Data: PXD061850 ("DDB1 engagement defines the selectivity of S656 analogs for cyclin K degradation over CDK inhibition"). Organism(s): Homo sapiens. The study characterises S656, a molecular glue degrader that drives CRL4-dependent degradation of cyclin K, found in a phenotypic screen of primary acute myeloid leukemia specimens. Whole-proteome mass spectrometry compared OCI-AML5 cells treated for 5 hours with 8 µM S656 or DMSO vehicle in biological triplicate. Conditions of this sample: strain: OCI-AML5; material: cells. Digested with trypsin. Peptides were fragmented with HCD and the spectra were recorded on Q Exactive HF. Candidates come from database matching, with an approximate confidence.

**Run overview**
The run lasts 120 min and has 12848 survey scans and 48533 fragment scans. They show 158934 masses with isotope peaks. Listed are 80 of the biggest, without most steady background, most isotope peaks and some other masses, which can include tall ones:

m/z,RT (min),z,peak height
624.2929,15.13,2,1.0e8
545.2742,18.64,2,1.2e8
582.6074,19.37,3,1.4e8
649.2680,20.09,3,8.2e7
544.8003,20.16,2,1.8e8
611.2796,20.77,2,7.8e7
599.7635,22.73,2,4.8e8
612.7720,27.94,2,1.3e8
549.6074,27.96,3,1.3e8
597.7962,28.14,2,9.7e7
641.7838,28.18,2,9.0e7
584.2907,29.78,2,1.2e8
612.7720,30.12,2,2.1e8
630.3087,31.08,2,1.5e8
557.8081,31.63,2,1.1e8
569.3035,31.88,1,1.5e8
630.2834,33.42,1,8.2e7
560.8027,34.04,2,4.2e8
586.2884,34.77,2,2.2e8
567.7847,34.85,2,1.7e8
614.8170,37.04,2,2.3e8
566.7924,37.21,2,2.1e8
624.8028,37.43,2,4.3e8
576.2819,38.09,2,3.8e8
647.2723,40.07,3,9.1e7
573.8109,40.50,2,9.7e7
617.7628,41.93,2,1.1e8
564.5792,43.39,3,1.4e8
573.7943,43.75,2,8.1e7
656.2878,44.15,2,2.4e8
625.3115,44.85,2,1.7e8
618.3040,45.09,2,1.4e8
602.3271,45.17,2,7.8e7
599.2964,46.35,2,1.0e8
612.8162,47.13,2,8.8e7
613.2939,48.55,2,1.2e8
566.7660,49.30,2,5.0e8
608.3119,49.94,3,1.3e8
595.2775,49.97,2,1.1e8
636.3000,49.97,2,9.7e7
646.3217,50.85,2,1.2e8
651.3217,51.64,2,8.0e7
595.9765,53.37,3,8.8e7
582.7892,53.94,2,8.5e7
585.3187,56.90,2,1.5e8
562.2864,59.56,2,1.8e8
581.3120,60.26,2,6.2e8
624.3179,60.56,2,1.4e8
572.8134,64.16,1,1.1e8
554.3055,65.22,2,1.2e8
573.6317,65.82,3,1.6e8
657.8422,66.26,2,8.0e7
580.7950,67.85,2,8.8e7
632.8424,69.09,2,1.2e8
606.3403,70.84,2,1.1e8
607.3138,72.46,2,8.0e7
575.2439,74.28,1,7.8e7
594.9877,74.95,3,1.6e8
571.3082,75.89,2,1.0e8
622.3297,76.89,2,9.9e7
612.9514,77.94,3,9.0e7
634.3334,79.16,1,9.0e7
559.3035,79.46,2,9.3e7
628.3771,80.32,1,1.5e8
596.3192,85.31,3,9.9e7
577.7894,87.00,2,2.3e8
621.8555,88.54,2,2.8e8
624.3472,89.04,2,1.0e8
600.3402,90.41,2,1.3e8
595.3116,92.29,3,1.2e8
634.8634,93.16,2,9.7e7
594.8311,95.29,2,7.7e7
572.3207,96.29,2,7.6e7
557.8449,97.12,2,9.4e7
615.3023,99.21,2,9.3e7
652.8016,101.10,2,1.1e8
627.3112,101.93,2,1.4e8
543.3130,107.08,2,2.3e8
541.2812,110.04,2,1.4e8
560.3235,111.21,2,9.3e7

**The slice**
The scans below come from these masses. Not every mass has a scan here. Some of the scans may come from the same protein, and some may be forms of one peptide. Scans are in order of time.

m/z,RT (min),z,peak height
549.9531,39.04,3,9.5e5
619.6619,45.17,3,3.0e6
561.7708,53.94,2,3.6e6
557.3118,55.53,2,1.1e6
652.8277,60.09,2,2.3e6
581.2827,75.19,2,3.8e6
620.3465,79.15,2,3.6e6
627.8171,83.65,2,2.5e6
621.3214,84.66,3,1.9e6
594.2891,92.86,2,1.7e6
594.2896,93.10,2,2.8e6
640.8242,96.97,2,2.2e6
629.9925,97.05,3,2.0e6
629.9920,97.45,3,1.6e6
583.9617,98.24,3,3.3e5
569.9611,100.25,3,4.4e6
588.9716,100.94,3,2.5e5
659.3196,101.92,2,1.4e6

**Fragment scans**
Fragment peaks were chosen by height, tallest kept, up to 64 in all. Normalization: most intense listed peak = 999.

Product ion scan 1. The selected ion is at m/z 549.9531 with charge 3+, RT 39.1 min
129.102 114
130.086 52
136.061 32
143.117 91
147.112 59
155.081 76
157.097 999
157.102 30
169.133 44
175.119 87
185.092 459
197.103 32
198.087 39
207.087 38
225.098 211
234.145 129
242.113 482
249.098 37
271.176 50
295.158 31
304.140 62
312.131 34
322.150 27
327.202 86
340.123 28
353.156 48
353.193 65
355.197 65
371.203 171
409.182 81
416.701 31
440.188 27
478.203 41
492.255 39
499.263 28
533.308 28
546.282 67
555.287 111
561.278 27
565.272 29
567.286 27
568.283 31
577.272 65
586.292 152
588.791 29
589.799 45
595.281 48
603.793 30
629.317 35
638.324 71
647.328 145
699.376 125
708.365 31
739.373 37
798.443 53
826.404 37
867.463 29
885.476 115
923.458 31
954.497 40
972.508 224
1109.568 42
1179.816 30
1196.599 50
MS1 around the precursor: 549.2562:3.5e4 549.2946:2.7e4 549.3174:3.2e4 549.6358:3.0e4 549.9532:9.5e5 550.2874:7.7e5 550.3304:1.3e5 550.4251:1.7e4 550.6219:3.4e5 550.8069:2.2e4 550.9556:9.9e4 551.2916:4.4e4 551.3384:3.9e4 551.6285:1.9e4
Fragment ions: y1 (147.112) | y2 (234.145) | y3 (371.203) | y4 (499.263) | y5 (586.292) | y6 (699.376) | y7 (798.443) | y8 (885.476) | y9 (972.508) | y10 (1109.568) | y10++ (555.287) | y11 (1196.599) | y12++ (647.328) | b2 (185.092) | b3 (242.113) | b4 (355.197) | y1-H2O (129.102) | y1-NH3 (130.086) | y3-H2O (353.193) | y5-H2O (568.283) | y8-H2O (867.463) | y9-H2O (954.497) | y10-H2O++ (546.282) | y11-H2O++ (589.799) | y12-H2O++ (638.324) | b9-H2O++ (416.701) | a2 (157.097) | a4 (327.202) | SH-CO internal (197.103) | SH-H2O internal (207.087) | SH internal (225.098) | PSH-H2O internal (304.140) | SHS internal (312.131) | PSH internal (322.150) | SQH internal (353.156) | PSHS internal (409.182) | SQHS internal (440.188) | PSHSSV internal (595.281)
Match: (+26)-SAGLPSHSSVISQHSK, probability 90%

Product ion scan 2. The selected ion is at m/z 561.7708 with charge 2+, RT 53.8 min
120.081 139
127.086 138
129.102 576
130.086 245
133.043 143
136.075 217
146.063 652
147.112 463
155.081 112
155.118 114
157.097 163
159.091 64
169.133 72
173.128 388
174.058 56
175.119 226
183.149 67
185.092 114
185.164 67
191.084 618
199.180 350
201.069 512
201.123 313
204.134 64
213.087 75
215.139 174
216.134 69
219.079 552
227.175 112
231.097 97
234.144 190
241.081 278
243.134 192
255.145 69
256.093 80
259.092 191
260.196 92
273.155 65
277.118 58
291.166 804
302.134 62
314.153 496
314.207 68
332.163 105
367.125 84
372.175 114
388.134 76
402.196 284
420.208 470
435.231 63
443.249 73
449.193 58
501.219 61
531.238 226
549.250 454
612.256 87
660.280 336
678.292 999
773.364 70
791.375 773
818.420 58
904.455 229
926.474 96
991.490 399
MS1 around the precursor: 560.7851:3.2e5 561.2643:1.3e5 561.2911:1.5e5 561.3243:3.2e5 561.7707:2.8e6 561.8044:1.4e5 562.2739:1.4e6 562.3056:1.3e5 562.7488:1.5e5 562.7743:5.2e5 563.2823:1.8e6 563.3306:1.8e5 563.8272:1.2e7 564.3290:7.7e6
Fragment ions: y1 (147.112) | y2 (234.144) | y3 (291.166) | y4 (420.208) | y5 (549.250) | y6 (678.292) | y7 (791.375) | y8 (904.455) | y9 (991.490) | b2 (219.079) | b3 (332.163) | y1-H2O (129.102) | y1-NH3 (130.086) | y2-H2O (216.134) | y3-H2O (273.155) | y4-H2O (402.196) | y5-H2O (531.238) | y6-H2O (660.280) | y7-H2O (773.364) | b2-H2O (201.069) | b3-H2O (314.153) | a2 (191.084) | SL-CO internal (173.128) | LI-CO internal (199.180) | SL internal (201.123) | IE-CO internal (215.139) | LI internal (227.175) | EE-CO internal (231.097) | EE-H2O internal (241.081) | IE internal (243.134) | EE internal (259.092) | SLI internal (314.207) | IEE internal (372.175) | EEE internal (388.134) | SLIE internal (443.249) | IEEE internal (501.219)
Match: MSLIEEEGSK, probability 99%

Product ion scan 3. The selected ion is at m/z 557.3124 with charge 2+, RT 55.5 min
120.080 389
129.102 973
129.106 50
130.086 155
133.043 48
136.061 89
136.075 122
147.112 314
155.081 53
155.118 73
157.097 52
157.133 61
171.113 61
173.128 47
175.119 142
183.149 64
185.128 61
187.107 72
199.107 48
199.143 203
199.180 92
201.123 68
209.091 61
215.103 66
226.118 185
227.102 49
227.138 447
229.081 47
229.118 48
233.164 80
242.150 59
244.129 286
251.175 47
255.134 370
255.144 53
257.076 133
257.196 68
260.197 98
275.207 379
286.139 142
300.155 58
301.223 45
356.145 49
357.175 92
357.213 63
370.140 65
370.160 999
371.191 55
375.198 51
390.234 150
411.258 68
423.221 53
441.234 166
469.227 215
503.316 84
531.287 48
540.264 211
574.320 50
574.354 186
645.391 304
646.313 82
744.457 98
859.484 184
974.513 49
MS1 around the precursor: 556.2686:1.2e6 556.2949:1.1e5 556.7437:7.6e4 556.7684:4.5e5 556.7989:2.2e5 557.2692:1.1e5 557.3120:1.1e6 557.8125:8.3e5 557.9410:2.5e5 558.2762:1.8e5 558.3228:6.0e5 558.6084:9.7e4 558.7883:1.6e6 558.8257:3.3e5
Fragment ions: y1 (147.112) | y2 (275.207) | y3 (390.234) | y4 (503.316) | y5 (574.354) | y6 (645.391) | y7 (744.457) | y8 (859.484) | y9 (974.513) | b2 (255.134) | b3 (370.160) | b4 (469.227) | b5 (540.264) | y1-H2O (129.102) | y1-NH3 (130.086) | y2-H2O (257.196) | a2 (227.138) | a4 (441.234) | AL-CO internal (157.133) | VA internal (171.113) | AL internal (185.128) | DV-CO internal (187.107) | LD-CO internal (201.123) | DV internal (215.103) | LD internal (229.118) | VAA internal (242.150) | DK internal (244.129) | DVA internal (286.139) | ALD internal (300.155) | DVAA internal (357.175) | LDK internal (357.213) | AALD internal (371.191)
Match: (+26)-IDDVAALDKK, probability 90%

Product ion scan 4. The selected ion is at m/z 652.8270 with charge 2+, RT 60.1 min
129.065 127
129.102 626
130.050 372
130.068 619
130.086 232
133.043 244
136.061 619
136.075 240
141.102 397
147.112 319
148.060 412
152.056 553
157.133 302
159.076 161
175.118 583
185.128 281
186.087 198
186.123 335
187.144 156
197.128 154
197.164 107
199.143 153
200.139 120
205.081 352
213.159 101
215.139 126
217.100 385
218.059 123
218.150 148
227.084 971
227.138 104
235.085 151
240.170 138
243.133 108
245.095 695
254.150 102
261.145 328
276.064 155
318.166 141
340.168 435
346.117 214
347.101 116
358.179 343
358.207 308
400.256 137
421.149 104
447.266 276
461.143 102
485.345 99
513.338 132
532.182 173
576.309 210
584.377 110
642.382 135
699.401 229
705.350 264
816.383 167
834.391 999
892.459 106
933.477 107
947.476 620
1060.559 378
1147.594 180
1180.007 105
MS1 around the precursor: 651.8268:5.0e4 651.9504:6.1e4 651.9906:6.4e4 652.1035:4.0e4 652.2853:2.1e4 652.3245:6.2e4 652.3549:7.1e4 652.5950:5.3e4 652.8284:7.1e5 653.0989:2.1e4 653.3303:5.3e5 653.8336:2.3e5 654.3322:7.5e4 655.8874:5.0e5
Fragment ions: y1 (175.118) | y4 (447.266) | y5 (576.309) | y6 (705.350) | y7 (834.391) | y8 (947.476) | y9 (1060.559) | y10 (1147.594) | b2 (245.095) | b3 (358.179) | y7-H2O (816.383) | b2-H2O (227.084) | b3-H2O (340.168) | a1 (130.068) | a2 (217.100) | IE-CO internal (215.139) | IE internal (243.133)
Match: (+26)-MSLIEEEGSKR, probability 75%

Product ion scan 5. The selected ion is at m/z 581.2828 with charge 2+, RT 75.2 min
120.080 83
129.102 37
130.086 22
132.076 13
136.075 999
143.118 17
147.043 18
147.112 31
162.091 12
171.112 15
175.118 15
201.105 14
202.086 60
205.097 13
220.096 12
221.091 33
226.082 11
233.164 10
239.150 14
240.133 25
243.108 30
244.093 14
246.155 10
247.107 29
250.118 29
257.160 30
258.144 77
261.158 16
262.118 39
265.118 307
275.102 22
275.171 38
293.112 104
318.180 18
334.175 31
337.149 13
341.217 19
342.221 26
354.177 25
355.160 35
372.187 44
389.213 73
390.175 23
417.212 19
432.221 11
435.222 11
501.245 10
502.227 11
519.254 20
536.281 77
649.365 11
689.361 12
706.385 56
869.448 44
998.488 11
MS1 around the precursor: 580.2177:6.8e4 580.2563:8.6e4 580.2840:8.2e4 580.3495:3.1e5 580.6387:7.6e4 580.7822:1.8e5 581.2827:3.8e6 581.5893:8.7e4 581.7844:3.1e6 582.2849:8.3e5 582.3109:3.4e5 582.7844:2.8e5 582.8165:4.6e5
Fragment ions: y1 (147.112) | y2 (275.171) | y3 (389.213) | y4 (536.281) | y5 (649.365) | y6 (706.385) | y7 (869.448) | y8 (998.488) | b2 (293.112) | y1-H2O (129.102) | y1-NH3 (130.086) | y2-H2O (257.160) | y2-NH3 (258.144) | y3-NH3 (372.187) | y4-NH3 (519.254) | y6-NH3 (689.361) | b2-H2O (275.102) | a2 (265.118) | GI-CO internal (143.118) | GI internal (171.112) | YG internal (221.091) | IF-CO internal (233.164) | NQ internal (243.108) | IF internal (261.158) | FN internal (262.118) | GIF internal (318.180) | YGI internal (334.175) | FNQ internal (390.175) | GIFN internal (432.221) | immonium F (120.080) | immonium Y (136.075)
Match: YEYGIFNQK, probability 99%

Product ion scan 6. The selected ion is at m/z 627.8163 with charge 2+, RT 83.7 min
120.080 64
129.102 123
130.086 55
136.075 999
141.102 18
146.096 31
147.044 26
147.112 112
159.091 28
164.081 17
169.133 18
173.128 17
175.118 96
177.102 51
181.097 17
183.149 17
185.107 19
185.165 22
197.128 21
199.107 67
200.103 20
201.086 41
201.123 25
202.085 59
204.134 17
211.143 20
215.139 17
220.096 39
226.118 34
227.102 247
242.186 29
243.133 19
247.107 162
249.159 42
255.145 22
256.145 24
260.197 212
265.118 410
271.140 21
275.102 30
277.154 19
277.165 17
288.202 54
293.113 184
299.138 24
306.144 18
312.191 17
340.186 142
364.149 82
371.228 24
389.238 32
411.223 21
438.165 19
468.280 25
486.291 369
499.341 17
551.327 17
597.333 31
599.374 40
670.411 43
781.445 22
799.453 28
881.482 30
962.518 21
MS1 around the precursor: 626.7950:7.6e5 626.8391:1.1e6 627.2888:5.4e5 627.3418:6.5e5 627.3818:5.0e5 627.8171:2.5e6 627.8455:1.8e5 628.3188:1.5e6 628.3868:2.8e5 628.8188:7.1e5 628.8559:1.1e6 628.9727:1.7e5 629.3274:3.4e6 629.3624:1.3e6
Fragment ions: y1 (147.112) | y2 (260.197) | y3 (389.238) | y4 (486.291) | y5 (599.374) | y6 (670.411) | y7 (799.453) | y8 (962.518) | b2 (293.113) | y1-H2O (129.102) | y1-NH3 (130.086) | y2-H2O (242.186) | y3-H2O (371.228) | y4-H2O (468.280) | y7-H2O (781.445) | b2-H2O (275.102) | b3-H2O (438.165) | a2 (265.118) | LP-CO internal (183.149) | PE-CO internal (199.107) | EA internal (201.086) | LP internal (211.143) | EL-CO internal (215.139) | PE internal (227.102) | EL internal (243.133) | LPE internal (340.186) | YEA internal (364.149) | EALP internal (411.223) | immonium Y (136.075)
Match: EYYEALPELK, probability 99%

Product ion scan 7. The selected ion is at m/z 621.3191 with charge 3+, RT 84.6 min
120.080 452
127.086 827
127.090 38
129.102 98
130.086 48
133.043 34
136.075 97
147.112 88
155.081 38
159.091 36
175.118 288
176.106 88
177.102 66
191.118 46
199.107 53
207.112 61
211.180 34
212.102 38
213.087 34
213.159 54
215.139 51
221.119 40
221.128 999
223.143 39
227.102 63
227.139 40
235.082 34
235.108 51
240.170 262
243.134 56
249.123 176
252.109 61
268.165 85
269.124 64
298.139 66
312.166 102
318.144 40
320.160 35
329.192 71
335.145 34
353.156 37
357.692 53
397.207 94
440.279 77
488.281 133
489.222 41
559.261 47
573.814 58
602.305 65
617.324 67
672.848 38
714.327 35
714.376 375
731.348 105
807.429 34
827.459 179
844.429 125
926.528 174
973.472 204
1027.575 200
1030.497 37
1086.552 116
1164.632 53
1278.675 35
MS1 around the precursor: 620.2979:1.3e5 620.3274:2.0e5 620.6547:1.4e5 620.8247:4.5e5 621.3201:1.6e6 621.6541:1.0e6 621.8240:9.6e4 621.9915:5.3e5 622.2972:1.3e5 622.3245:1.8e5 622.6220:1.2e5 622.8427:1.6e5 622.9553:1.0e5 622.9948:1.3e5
Fragment ions: y1 (175.118) | y4 (488.281) | y5 (617.324) | y6 (714.376) | y6++ (357.692) | y7 (827.459) | y8 (926.528) | y9 (1027.575) | y10 (1164.632) | y11 (1278.675) | b2 (249.123) | b3 (320.160) | y10-H2O++ (573.814) | a2 (221.128) | PE-CO internal (199.107) | AY-CO internal (207.112) | VL internal (213.159) | LE-CO internal (215.139) | PE internal (227.102) | AY internal (235.108) | LE internal (243.134) | NH internal (252.109) | PEA internal (298.139) | TNH-H2O internal (335.145) | TNH internal (353.156) | immonium F (120.080) | immonium Y (136.075)
Match: TFAYTNHTVLPEALER, probability 99%

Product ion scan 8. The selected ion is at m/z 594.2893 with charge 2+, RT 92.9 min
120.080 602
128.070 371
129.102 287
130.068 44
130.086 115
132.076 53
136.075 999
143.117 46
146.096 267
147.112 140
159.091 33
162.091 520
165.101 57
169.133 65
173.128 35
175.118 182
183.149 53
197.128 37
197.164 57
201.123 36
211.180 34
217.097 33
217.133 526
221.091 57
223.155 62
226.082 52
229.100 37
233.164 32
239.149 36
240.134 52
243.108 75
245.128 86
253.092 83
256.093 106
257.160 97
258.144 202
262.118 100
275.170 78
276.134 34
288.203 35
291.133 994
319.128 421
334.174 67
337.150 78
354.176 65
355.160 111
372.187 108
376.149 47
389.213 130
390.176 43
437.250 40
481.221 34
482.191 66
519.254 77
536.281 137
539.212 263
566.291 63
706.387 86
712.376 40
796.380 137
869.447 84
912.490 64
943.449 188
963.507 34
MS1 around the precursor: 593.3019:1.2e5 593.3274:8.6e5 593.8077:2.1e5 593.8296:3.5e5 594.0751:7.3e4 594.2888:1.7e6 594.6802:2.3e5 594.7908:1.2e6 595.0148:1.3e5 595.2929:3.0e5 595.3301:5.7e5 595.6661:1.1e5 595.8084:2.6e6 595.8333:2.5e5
Relative to scan 5, the neutral mass is about 26.01 Da heavier. The peaks in common include that scan's y1, y2, y3, y4, y6 and y7. Moved by the same mass: scan 5's b2 to 319.128.
Fragment ions: y1 (147.112) | y2 (275.170) | y3 (389.213) | y4 (536.281) | y6 (706.387) | y7 (869.447) | b2 (319.128) | b3 (482.191) | b4 (539.212) | y1-H2O (129.102) | y1-NH3 (130.086) | y2-H2O (257.160) | y2-NH3 (258.144) | y3-NH3 (372.187) | y4-NH3 (519.254) | a1 (162.091) | a2 (291.133) | YG internal (221.091) | NQ internal (243.108) | FN internal (262.118) | YGI internal (334.174) | FNQ internal (390.176) | immonium F (120.080) | immonium Y (136.075)
Match: (+26)-YEYGIFNQK, probability 90%

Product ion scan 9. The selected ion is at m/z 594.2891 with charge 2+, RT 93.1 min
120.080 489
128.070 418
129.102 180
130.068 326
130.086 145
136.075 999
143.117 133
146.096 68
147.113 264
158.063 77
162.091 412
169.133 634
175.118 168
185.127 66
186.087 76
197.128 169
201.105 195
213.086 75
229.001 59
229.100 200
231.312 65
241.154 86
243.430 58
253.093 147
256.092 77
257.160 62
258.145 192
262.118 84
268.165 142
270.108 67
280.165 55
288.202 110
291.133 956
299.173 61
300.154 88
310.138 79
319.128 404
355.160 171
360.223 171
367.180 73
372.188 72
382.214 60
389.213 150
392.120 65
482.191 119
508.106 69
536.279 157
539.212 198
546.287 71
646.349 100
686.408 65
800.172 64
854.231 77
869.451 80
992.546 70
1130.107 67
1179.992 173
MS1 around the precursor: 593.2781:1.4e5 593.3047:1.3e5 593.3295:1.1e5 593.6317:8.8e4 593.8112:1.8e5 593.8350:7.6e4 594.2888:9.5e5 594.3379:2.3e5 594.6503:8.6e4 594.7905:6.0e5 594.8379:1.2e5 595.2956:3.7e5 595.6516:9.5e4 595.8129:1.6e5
Same precursor as scan 8 and at about the same time. Recurring here: that scan's b2, b3, b4, y1, y3, y4 and y7.
Fragment ions: y1 (147.113) | y3 (389.213) | y4 (536.279) | y7 (869.451) | b2 (319.128) | b3 (482.191) | b4 (539.212) | y1-H2O (129.102) | y1-NH3 (130.086) | y2-H2O (257.160) | y2-NH3 (258.145) | y3-NH3 (372.188) | a1 (162.091) | a2 (291.133) | FN internal (262.118) | immonium F (120.080) | immonium Y (136.075)
Match: (+26)-YEYGIFNQK, probability 90%

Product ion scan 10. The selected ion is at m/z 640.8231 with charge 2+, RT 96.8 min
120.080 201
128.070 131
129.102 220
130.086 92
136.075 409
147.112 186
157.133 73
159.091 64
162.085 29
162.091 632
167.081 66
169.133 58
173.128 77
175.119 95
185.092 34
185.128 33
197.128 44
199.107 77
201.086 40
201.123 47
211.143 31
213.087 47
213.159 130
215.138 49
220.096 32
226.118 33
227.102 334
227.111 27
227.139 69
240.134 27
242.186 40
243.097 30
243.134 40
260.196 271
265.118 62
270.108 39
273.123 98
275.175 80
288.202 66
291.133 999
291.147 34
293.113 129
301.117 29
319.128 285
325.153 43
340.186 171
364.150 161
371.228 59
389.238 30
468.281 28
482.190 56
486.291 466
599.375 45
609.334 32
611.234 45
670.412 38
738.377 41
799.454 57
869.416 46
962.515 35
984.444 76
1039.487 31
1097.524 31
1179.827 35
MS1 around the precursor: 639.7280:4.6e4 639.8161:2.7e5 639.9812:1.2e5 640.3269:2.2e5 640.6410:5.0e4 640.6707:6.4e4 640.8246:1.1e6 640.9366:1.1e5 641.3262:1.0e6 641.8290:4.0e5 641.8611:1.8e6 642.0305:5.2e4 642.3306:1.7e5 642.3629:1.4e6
Relative to scan 6, this peptide measures about 26.01 Da heavier. The peaks in common include that scan's y1, y2, y3, y4, y5, y6, y7 and y8. Moved by the same mass: scan 6's b2 to 319.128.
Fragment ions: y1 (147.112) | y2 (260.196) | y3 (389.238) | y4 (486.291) | y5 (599.375) | y6 (670.412) | y7 (799.454) | y8 (962.515) | b2 (319.128) | b3 (482.190) | b4 (611.234) | y1-H2O (129.102) | y1-NH3 (130.086) | y2-H2O (242.186) | y3-H2O (371.228) | y4-H2O (468.281) | b2-H2O (301.117) | a1 (128.070) | a2 (291.133) | AL-CO internal (157.133) | AL internal (185.128) | PE-CO internal (199.107) | EA internal (201.086) | LP internal (211.143) | EL-CO internal (215.138) | PE internal (227.102) | EL internal (243.134) | YE-CO internal (265.118) | YE internal (293.113) | LPE internal (340.186) | YEA internal (364.150) | immonium Y (136.075)
Match: (+26)-EYYEALPELK, probability 90%

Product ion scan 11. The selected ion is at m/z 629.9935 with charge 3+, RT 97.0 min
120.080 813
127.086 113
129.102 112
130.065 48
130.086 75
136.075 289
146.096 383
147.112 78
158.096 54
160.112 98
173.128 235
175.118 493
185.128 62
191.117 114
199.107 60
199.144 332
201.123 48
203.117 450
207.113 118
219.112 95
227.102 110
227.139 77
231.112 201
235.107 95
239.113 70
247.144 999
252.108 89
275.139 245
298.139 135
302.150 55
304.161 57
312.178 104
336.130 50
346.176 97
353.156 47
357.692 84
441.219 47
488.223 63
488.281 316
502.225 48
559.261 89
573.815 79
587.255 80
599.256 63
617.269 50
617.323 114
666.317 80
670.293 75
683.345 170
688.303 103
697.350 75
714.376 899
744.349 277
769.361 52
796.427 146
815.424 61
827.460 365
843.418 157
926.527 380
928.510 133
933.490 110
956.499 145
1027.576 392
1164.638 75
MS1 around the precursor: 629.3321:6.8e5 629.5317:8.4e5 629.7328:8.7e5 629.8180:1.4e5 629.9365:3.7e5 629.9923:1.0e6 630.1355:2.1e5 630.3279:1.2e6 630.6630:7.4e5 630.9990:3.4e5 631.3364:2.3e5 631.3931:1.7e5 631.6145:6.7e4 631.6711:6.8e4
Compared with scan 7, the neutral mass is about 26.02 Da heavier. Recurring here: that scan's y4, y5, y6, y6++, y7, y8, y9 and y10. Shifted by that mass: that scan's b2 to 275.139, b3 to 346.176.
Fragment ions: y1 (175.118) | y2 (304.161) | y4 (488.281) | y5 (617.323) | y6 (714.376) | y6++ (357.692) | y7 (827.460) | y8 (926.527) | y9 (1027.576) | y10 (1164.638) | b2 (275.139) | b3 (346.176) | y6-NH3 (697.350) | y10-H2O++ (573.815) | a2 (247.144) | TV-CO internal (173.128) | AL internal (185.128) | FA-CO internal (191.117) | PE-CO internal (199.107) | TV internal (201.123) | AY-CO internal (207.113) | FA internal (219.112) | PE internal (227.102) | AY internal (235.107) | HT internal (239.113) | NH internal (252.108) | PEA internal (298.139) | TNH internal (353.156) | immonium F (120.080) | immonium Y (136.075)
Match: (+26)-TFAYTNHTVLPEALER, probability 85%

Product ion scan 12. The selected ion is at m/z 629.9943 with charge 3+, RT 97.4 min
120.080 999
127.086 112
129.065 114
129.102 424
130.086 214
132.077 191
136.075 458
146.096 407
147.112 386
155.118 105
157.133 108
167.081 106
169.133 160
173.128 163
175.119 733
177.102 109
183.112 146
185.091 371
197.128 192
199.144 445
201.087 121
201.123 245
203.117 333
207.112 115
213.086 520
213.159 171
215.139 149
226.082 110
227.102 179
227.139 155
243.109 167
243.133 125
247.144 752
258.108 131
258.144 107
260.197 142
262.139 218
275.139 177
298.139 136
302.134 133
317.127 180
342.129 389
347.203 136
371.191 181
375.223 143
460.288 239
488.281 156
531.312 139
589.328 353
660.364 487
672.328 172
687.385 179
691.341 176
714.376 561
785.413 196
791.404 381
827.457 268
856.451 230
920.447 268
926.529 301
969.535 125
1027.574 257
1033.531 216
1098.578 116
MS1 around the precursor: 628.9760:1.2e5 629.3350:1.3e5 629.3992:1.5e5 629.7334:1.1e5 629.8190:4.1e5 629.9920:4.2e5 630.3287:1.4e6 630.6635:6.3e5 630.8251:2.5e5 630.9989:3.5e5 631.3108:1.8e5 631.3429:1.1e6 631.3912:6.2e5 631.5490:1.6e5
Fragment ions: y1 (175.119) | y4 (488.281) | y6 (714.376) | y7 (827.457) | y8 (926.529) | y9 (1027.574) | b2 (275.139) | a2 (247.144) | PEA internal (298.139) | immonium F (120.080) | immonium Y (136.075)
Match: (+26)-TFAYTNHTVLPEALER, probability 40%

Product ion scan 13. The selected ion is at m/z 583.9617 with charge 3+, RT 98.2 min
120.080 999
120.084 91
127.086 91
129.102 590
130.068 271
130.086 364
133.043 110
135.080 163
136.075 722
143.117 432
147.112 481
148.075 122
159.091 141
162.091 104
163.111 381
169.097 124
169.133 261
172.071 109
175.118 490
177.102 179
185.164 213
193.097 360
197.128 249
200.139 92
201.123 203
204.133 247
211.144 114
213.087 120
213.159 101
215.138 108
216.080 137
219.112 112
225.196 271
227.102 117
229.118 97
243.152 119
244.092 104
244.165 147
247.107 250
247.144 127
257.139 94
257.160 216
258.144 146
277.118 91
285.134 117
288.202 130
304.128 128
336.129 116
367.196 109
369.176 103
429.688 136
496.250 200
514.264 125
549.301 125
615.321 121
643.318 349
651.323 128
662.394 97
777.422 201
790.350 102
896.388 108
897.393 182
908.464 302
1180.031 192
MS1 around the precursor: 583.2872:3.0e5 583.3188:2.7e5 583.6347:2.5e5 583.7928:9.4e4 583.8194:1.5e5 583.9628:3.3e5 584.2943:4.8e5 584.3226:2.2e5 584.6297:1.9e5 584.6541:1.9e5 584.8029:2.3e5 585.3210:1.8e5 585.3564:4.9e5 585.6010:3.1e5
Fragment ions: y1 (147.112) | y2 (204.133) | y3 (367.196) | y4 (514.264) | y5 (651.323) | b4 (496.250) | b5 (643.318) | b6 (790.350) | y1-H2O (129.102) | y1-NH3 (130.086) | a5 (615.321) | immonium F (120.080) | immonium Y (136.075)
Match: (+26)-SRPEFM(ox)LPVHFYGK, probability 80%

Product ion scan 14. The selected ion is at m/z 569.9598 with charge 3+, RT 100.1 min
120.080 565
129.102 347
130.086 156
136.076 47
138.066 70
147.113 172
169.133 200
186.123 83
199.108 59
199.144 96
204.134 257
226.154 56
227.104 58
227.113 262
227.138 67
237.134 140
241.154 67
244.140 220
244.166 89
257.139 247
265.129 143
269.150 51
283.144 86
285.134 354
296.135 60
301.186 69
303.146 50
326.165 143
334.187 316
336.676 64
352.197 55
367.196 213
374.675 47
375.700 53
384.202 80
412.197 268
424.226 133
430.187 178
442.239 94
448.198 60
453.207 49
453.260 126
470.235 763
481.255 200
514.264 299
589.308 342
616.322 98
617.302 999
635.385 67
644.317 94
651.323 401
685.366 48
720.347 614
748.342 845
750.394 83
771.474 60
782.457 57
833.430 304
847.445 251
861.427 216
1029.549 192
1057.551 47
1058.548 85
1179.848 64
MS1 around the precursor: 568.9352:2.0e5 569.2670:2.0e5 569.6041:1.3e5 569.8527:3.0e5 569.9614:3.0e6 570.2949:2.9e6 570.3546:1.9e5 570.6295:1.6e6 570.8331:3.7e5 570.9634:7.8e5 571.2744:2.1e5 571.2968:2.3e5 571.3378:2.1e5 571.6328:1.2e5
Fragment ions: y1 (147.113) | y2 (204.134) | y3 (367.196) | y4 (514.264) | y5 (651.323) | y5++ (326.165) | y6 (750.394) | y6++ (375.700) | y7 (847.445) | y7++ (424.226) | b2 (244.140) | b4 (470.235) | b5 (617.302) | b6 (748.342) | b6++ (374.675) | b7 (861.427) | b9 (1057.551) | y1-H2O (129.102) | y1-NH3 (130.086) | y2-H2O (186.123) | b2-NH3 (227.113) | b4-NH3 (453.207) | a4 (442.239) | a5 (589.308) | a6 (720.347) | a7 (833.430) | a9 (1029.549) | PE-CO internal (199.108) | PE internal (227.104) | VH internal (237.134) | HF-CO internal (257.139) | HF internal (285.134) | PVH internal (334.187) | VHF internal (384.202) | HFY internal (448.198) | PVHF internal (481.255) | PVHFY internal (644.317) | immonium F (120.080) | immonium Y (136.076)
Match: SRPEFMLPVHFYGK, probability 99%

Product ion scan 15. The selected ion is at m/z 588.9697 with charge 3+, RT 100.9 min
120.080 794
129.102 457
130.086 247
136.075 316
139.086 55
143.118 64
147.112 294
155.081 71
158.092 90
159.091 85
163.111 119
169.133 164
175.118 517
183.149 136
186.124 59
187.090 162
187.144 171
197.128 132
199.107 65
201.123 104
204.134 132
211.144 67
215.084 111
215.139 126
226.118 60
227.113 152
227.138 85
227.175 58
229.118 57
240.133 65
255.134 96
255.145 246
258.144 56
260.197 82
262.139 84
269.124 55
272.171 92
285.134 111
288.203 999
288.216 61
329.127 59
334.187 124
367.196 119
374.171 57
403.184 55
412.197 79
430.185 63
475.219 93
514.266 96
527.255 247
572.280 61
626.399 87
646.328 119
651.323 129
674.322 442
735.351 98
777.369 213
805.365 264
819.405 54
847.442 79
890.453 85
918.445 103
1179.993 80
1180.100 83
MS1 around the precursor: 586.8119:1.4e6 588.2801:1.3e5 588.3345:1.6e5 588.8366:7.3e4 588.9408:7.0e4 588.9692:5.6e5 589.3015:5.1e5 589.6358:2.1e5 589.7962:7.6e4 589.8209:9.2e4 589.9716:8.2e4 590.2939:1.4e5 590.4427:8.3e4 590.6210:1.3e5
Fragment ions: y1 (147.112) | y2 (204.134) | y3 (367.196) | y4 (514.266) | y5 (651.323) | y7 (847.442) | b4 (527.255) | b5 (674.322) | b6 (805.365) | b6++ (403.184) | b7 (918.445) | y1-H2O (129.102) | y1-NH3 (130.086) | y2-H2O (186.124) | b2-NH3 (227.113) | a5 (646.328) | a6 (777.369) | a7 (890.453) | PVH internal (334.187) | immonium F (120.080) | immonium Y (136.075)
Match: SRPE(cam)FMLPVHFYGK, probability 25%; or (cam)-SRPEFMLPVHFYGK, probability 25%

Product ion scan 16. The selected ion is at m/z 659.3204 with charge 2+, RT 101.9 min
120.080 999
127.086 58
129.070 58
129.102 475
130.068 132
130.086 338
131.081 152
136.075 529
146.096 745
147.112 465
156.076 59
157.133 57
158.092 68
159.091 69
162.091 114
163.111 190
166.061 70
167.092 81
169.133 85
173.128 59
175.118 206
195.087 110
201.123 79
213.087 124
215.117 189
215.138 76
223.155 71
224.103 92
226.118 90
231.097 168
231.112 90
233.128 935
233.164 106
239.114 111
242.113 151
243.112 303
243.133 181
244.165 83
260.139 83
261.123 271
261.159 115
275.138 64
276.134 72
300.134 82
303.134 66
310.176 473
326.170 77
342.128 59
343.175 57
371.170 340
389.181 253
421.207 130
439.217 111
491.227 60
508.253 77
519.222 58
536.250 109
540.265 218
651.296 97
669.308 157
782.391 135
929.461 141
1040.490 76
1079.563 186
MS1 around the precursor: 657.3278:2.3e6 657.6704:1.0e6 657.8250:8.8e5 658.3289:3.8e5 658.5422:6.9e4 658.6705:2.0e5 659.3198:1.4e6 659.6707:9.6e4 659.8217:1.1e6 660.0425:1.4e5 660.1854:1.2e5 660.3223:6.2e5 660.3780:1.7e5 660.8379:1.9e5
Fragment ions: y1 (147.112) | y2 (310.176) | y3 (439.217) | y4 (540.265) | y5 (669.308) | y6 (782.391) | y7 (929.461) | b2 (261.123) | b3 (389.181) | b4 (536.250) | y1-H2O (129.102) | y1-NH3 (130.086) | y3-H2O (421.207) | y5-H2O (651.296) | y8-NH3 (1040.490) | b2-H2O (243.112) | b3-H2O (371.170) | b4-NH3 (519.222) | a1 (146.096) | a2 (233.128) | a4 (508.253) | ET-H2O internal (213.087) | LE-CO internal (215.138) | ET internal (231.097) | FL-CO internal (233.164) | LE internal (243.133) | FL internal (261.159) | QF internal (276.134) | immonium F (120.080) | immonium Y (136.075)
Match: (+26)-FSQFLETEYK, probability 85%

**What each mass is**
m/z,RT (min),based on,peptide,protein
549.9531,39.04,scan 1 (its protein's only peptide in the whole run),(+26)-SAGLPSHSSVISQHSK,KGD4 (rests on one peptide)
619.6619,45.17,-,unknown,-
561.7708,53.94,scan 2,MSLIEEEGSK,PYGL
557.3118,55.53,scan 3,(+26)-IDDVAALDKK,PYGL
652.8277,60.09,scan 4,(+26)-MSLIEEEGSKR (uncertain),"PYGL, if the peptide is right"
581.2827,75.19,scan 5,YEYGIFNQK,PYGL
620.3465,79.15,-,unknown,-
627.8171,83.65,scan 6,EYYEALPELK,PYGL
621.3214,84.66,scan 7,TFAYTNHTVLPEALER,PYGL
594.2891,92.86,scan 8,(+26)-YEYGIFNQK,PYGL
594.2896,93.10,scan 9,(+26)-YEYGIFNQK,PYGL
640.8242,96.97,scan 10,(+26)-EYYEALPELK,PYGL
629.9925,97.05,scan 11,(+26)-TFAYTNHTVLPEALER,PYGL
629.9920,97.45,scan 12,(+26)-TFAYTNHTVLPEALER (only a guess),"PYGL, if the peptide is right"
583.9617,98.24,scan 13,(+26)-SRPEFM(ox)LPVHFYGK (uncertain),"PYGL, if the peptide is right"
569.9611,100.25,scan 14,SRPEFMLPVHFYGK,PYGL
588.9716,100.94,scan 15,SRPE(cam)FMLPVHFYGK (only a guess),"PYGL, if the peptide is right"
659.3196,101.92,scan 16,(+26)-FSQFLETEYK,PYGL

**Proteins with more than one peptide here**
- Scans 2, 3, 5, 6, 7, 8, 9, 10, 11, 14 and 16: 7 peptides of Glycogen phosphorylase, liver form (PYGL, P06737). These scans cover residues 162-170, 193-206, 372-387, 429-438, 546-555, 716-725 and 731-740 of its 847 residues. Scans 4, 12, 13 and 15 may belong here too.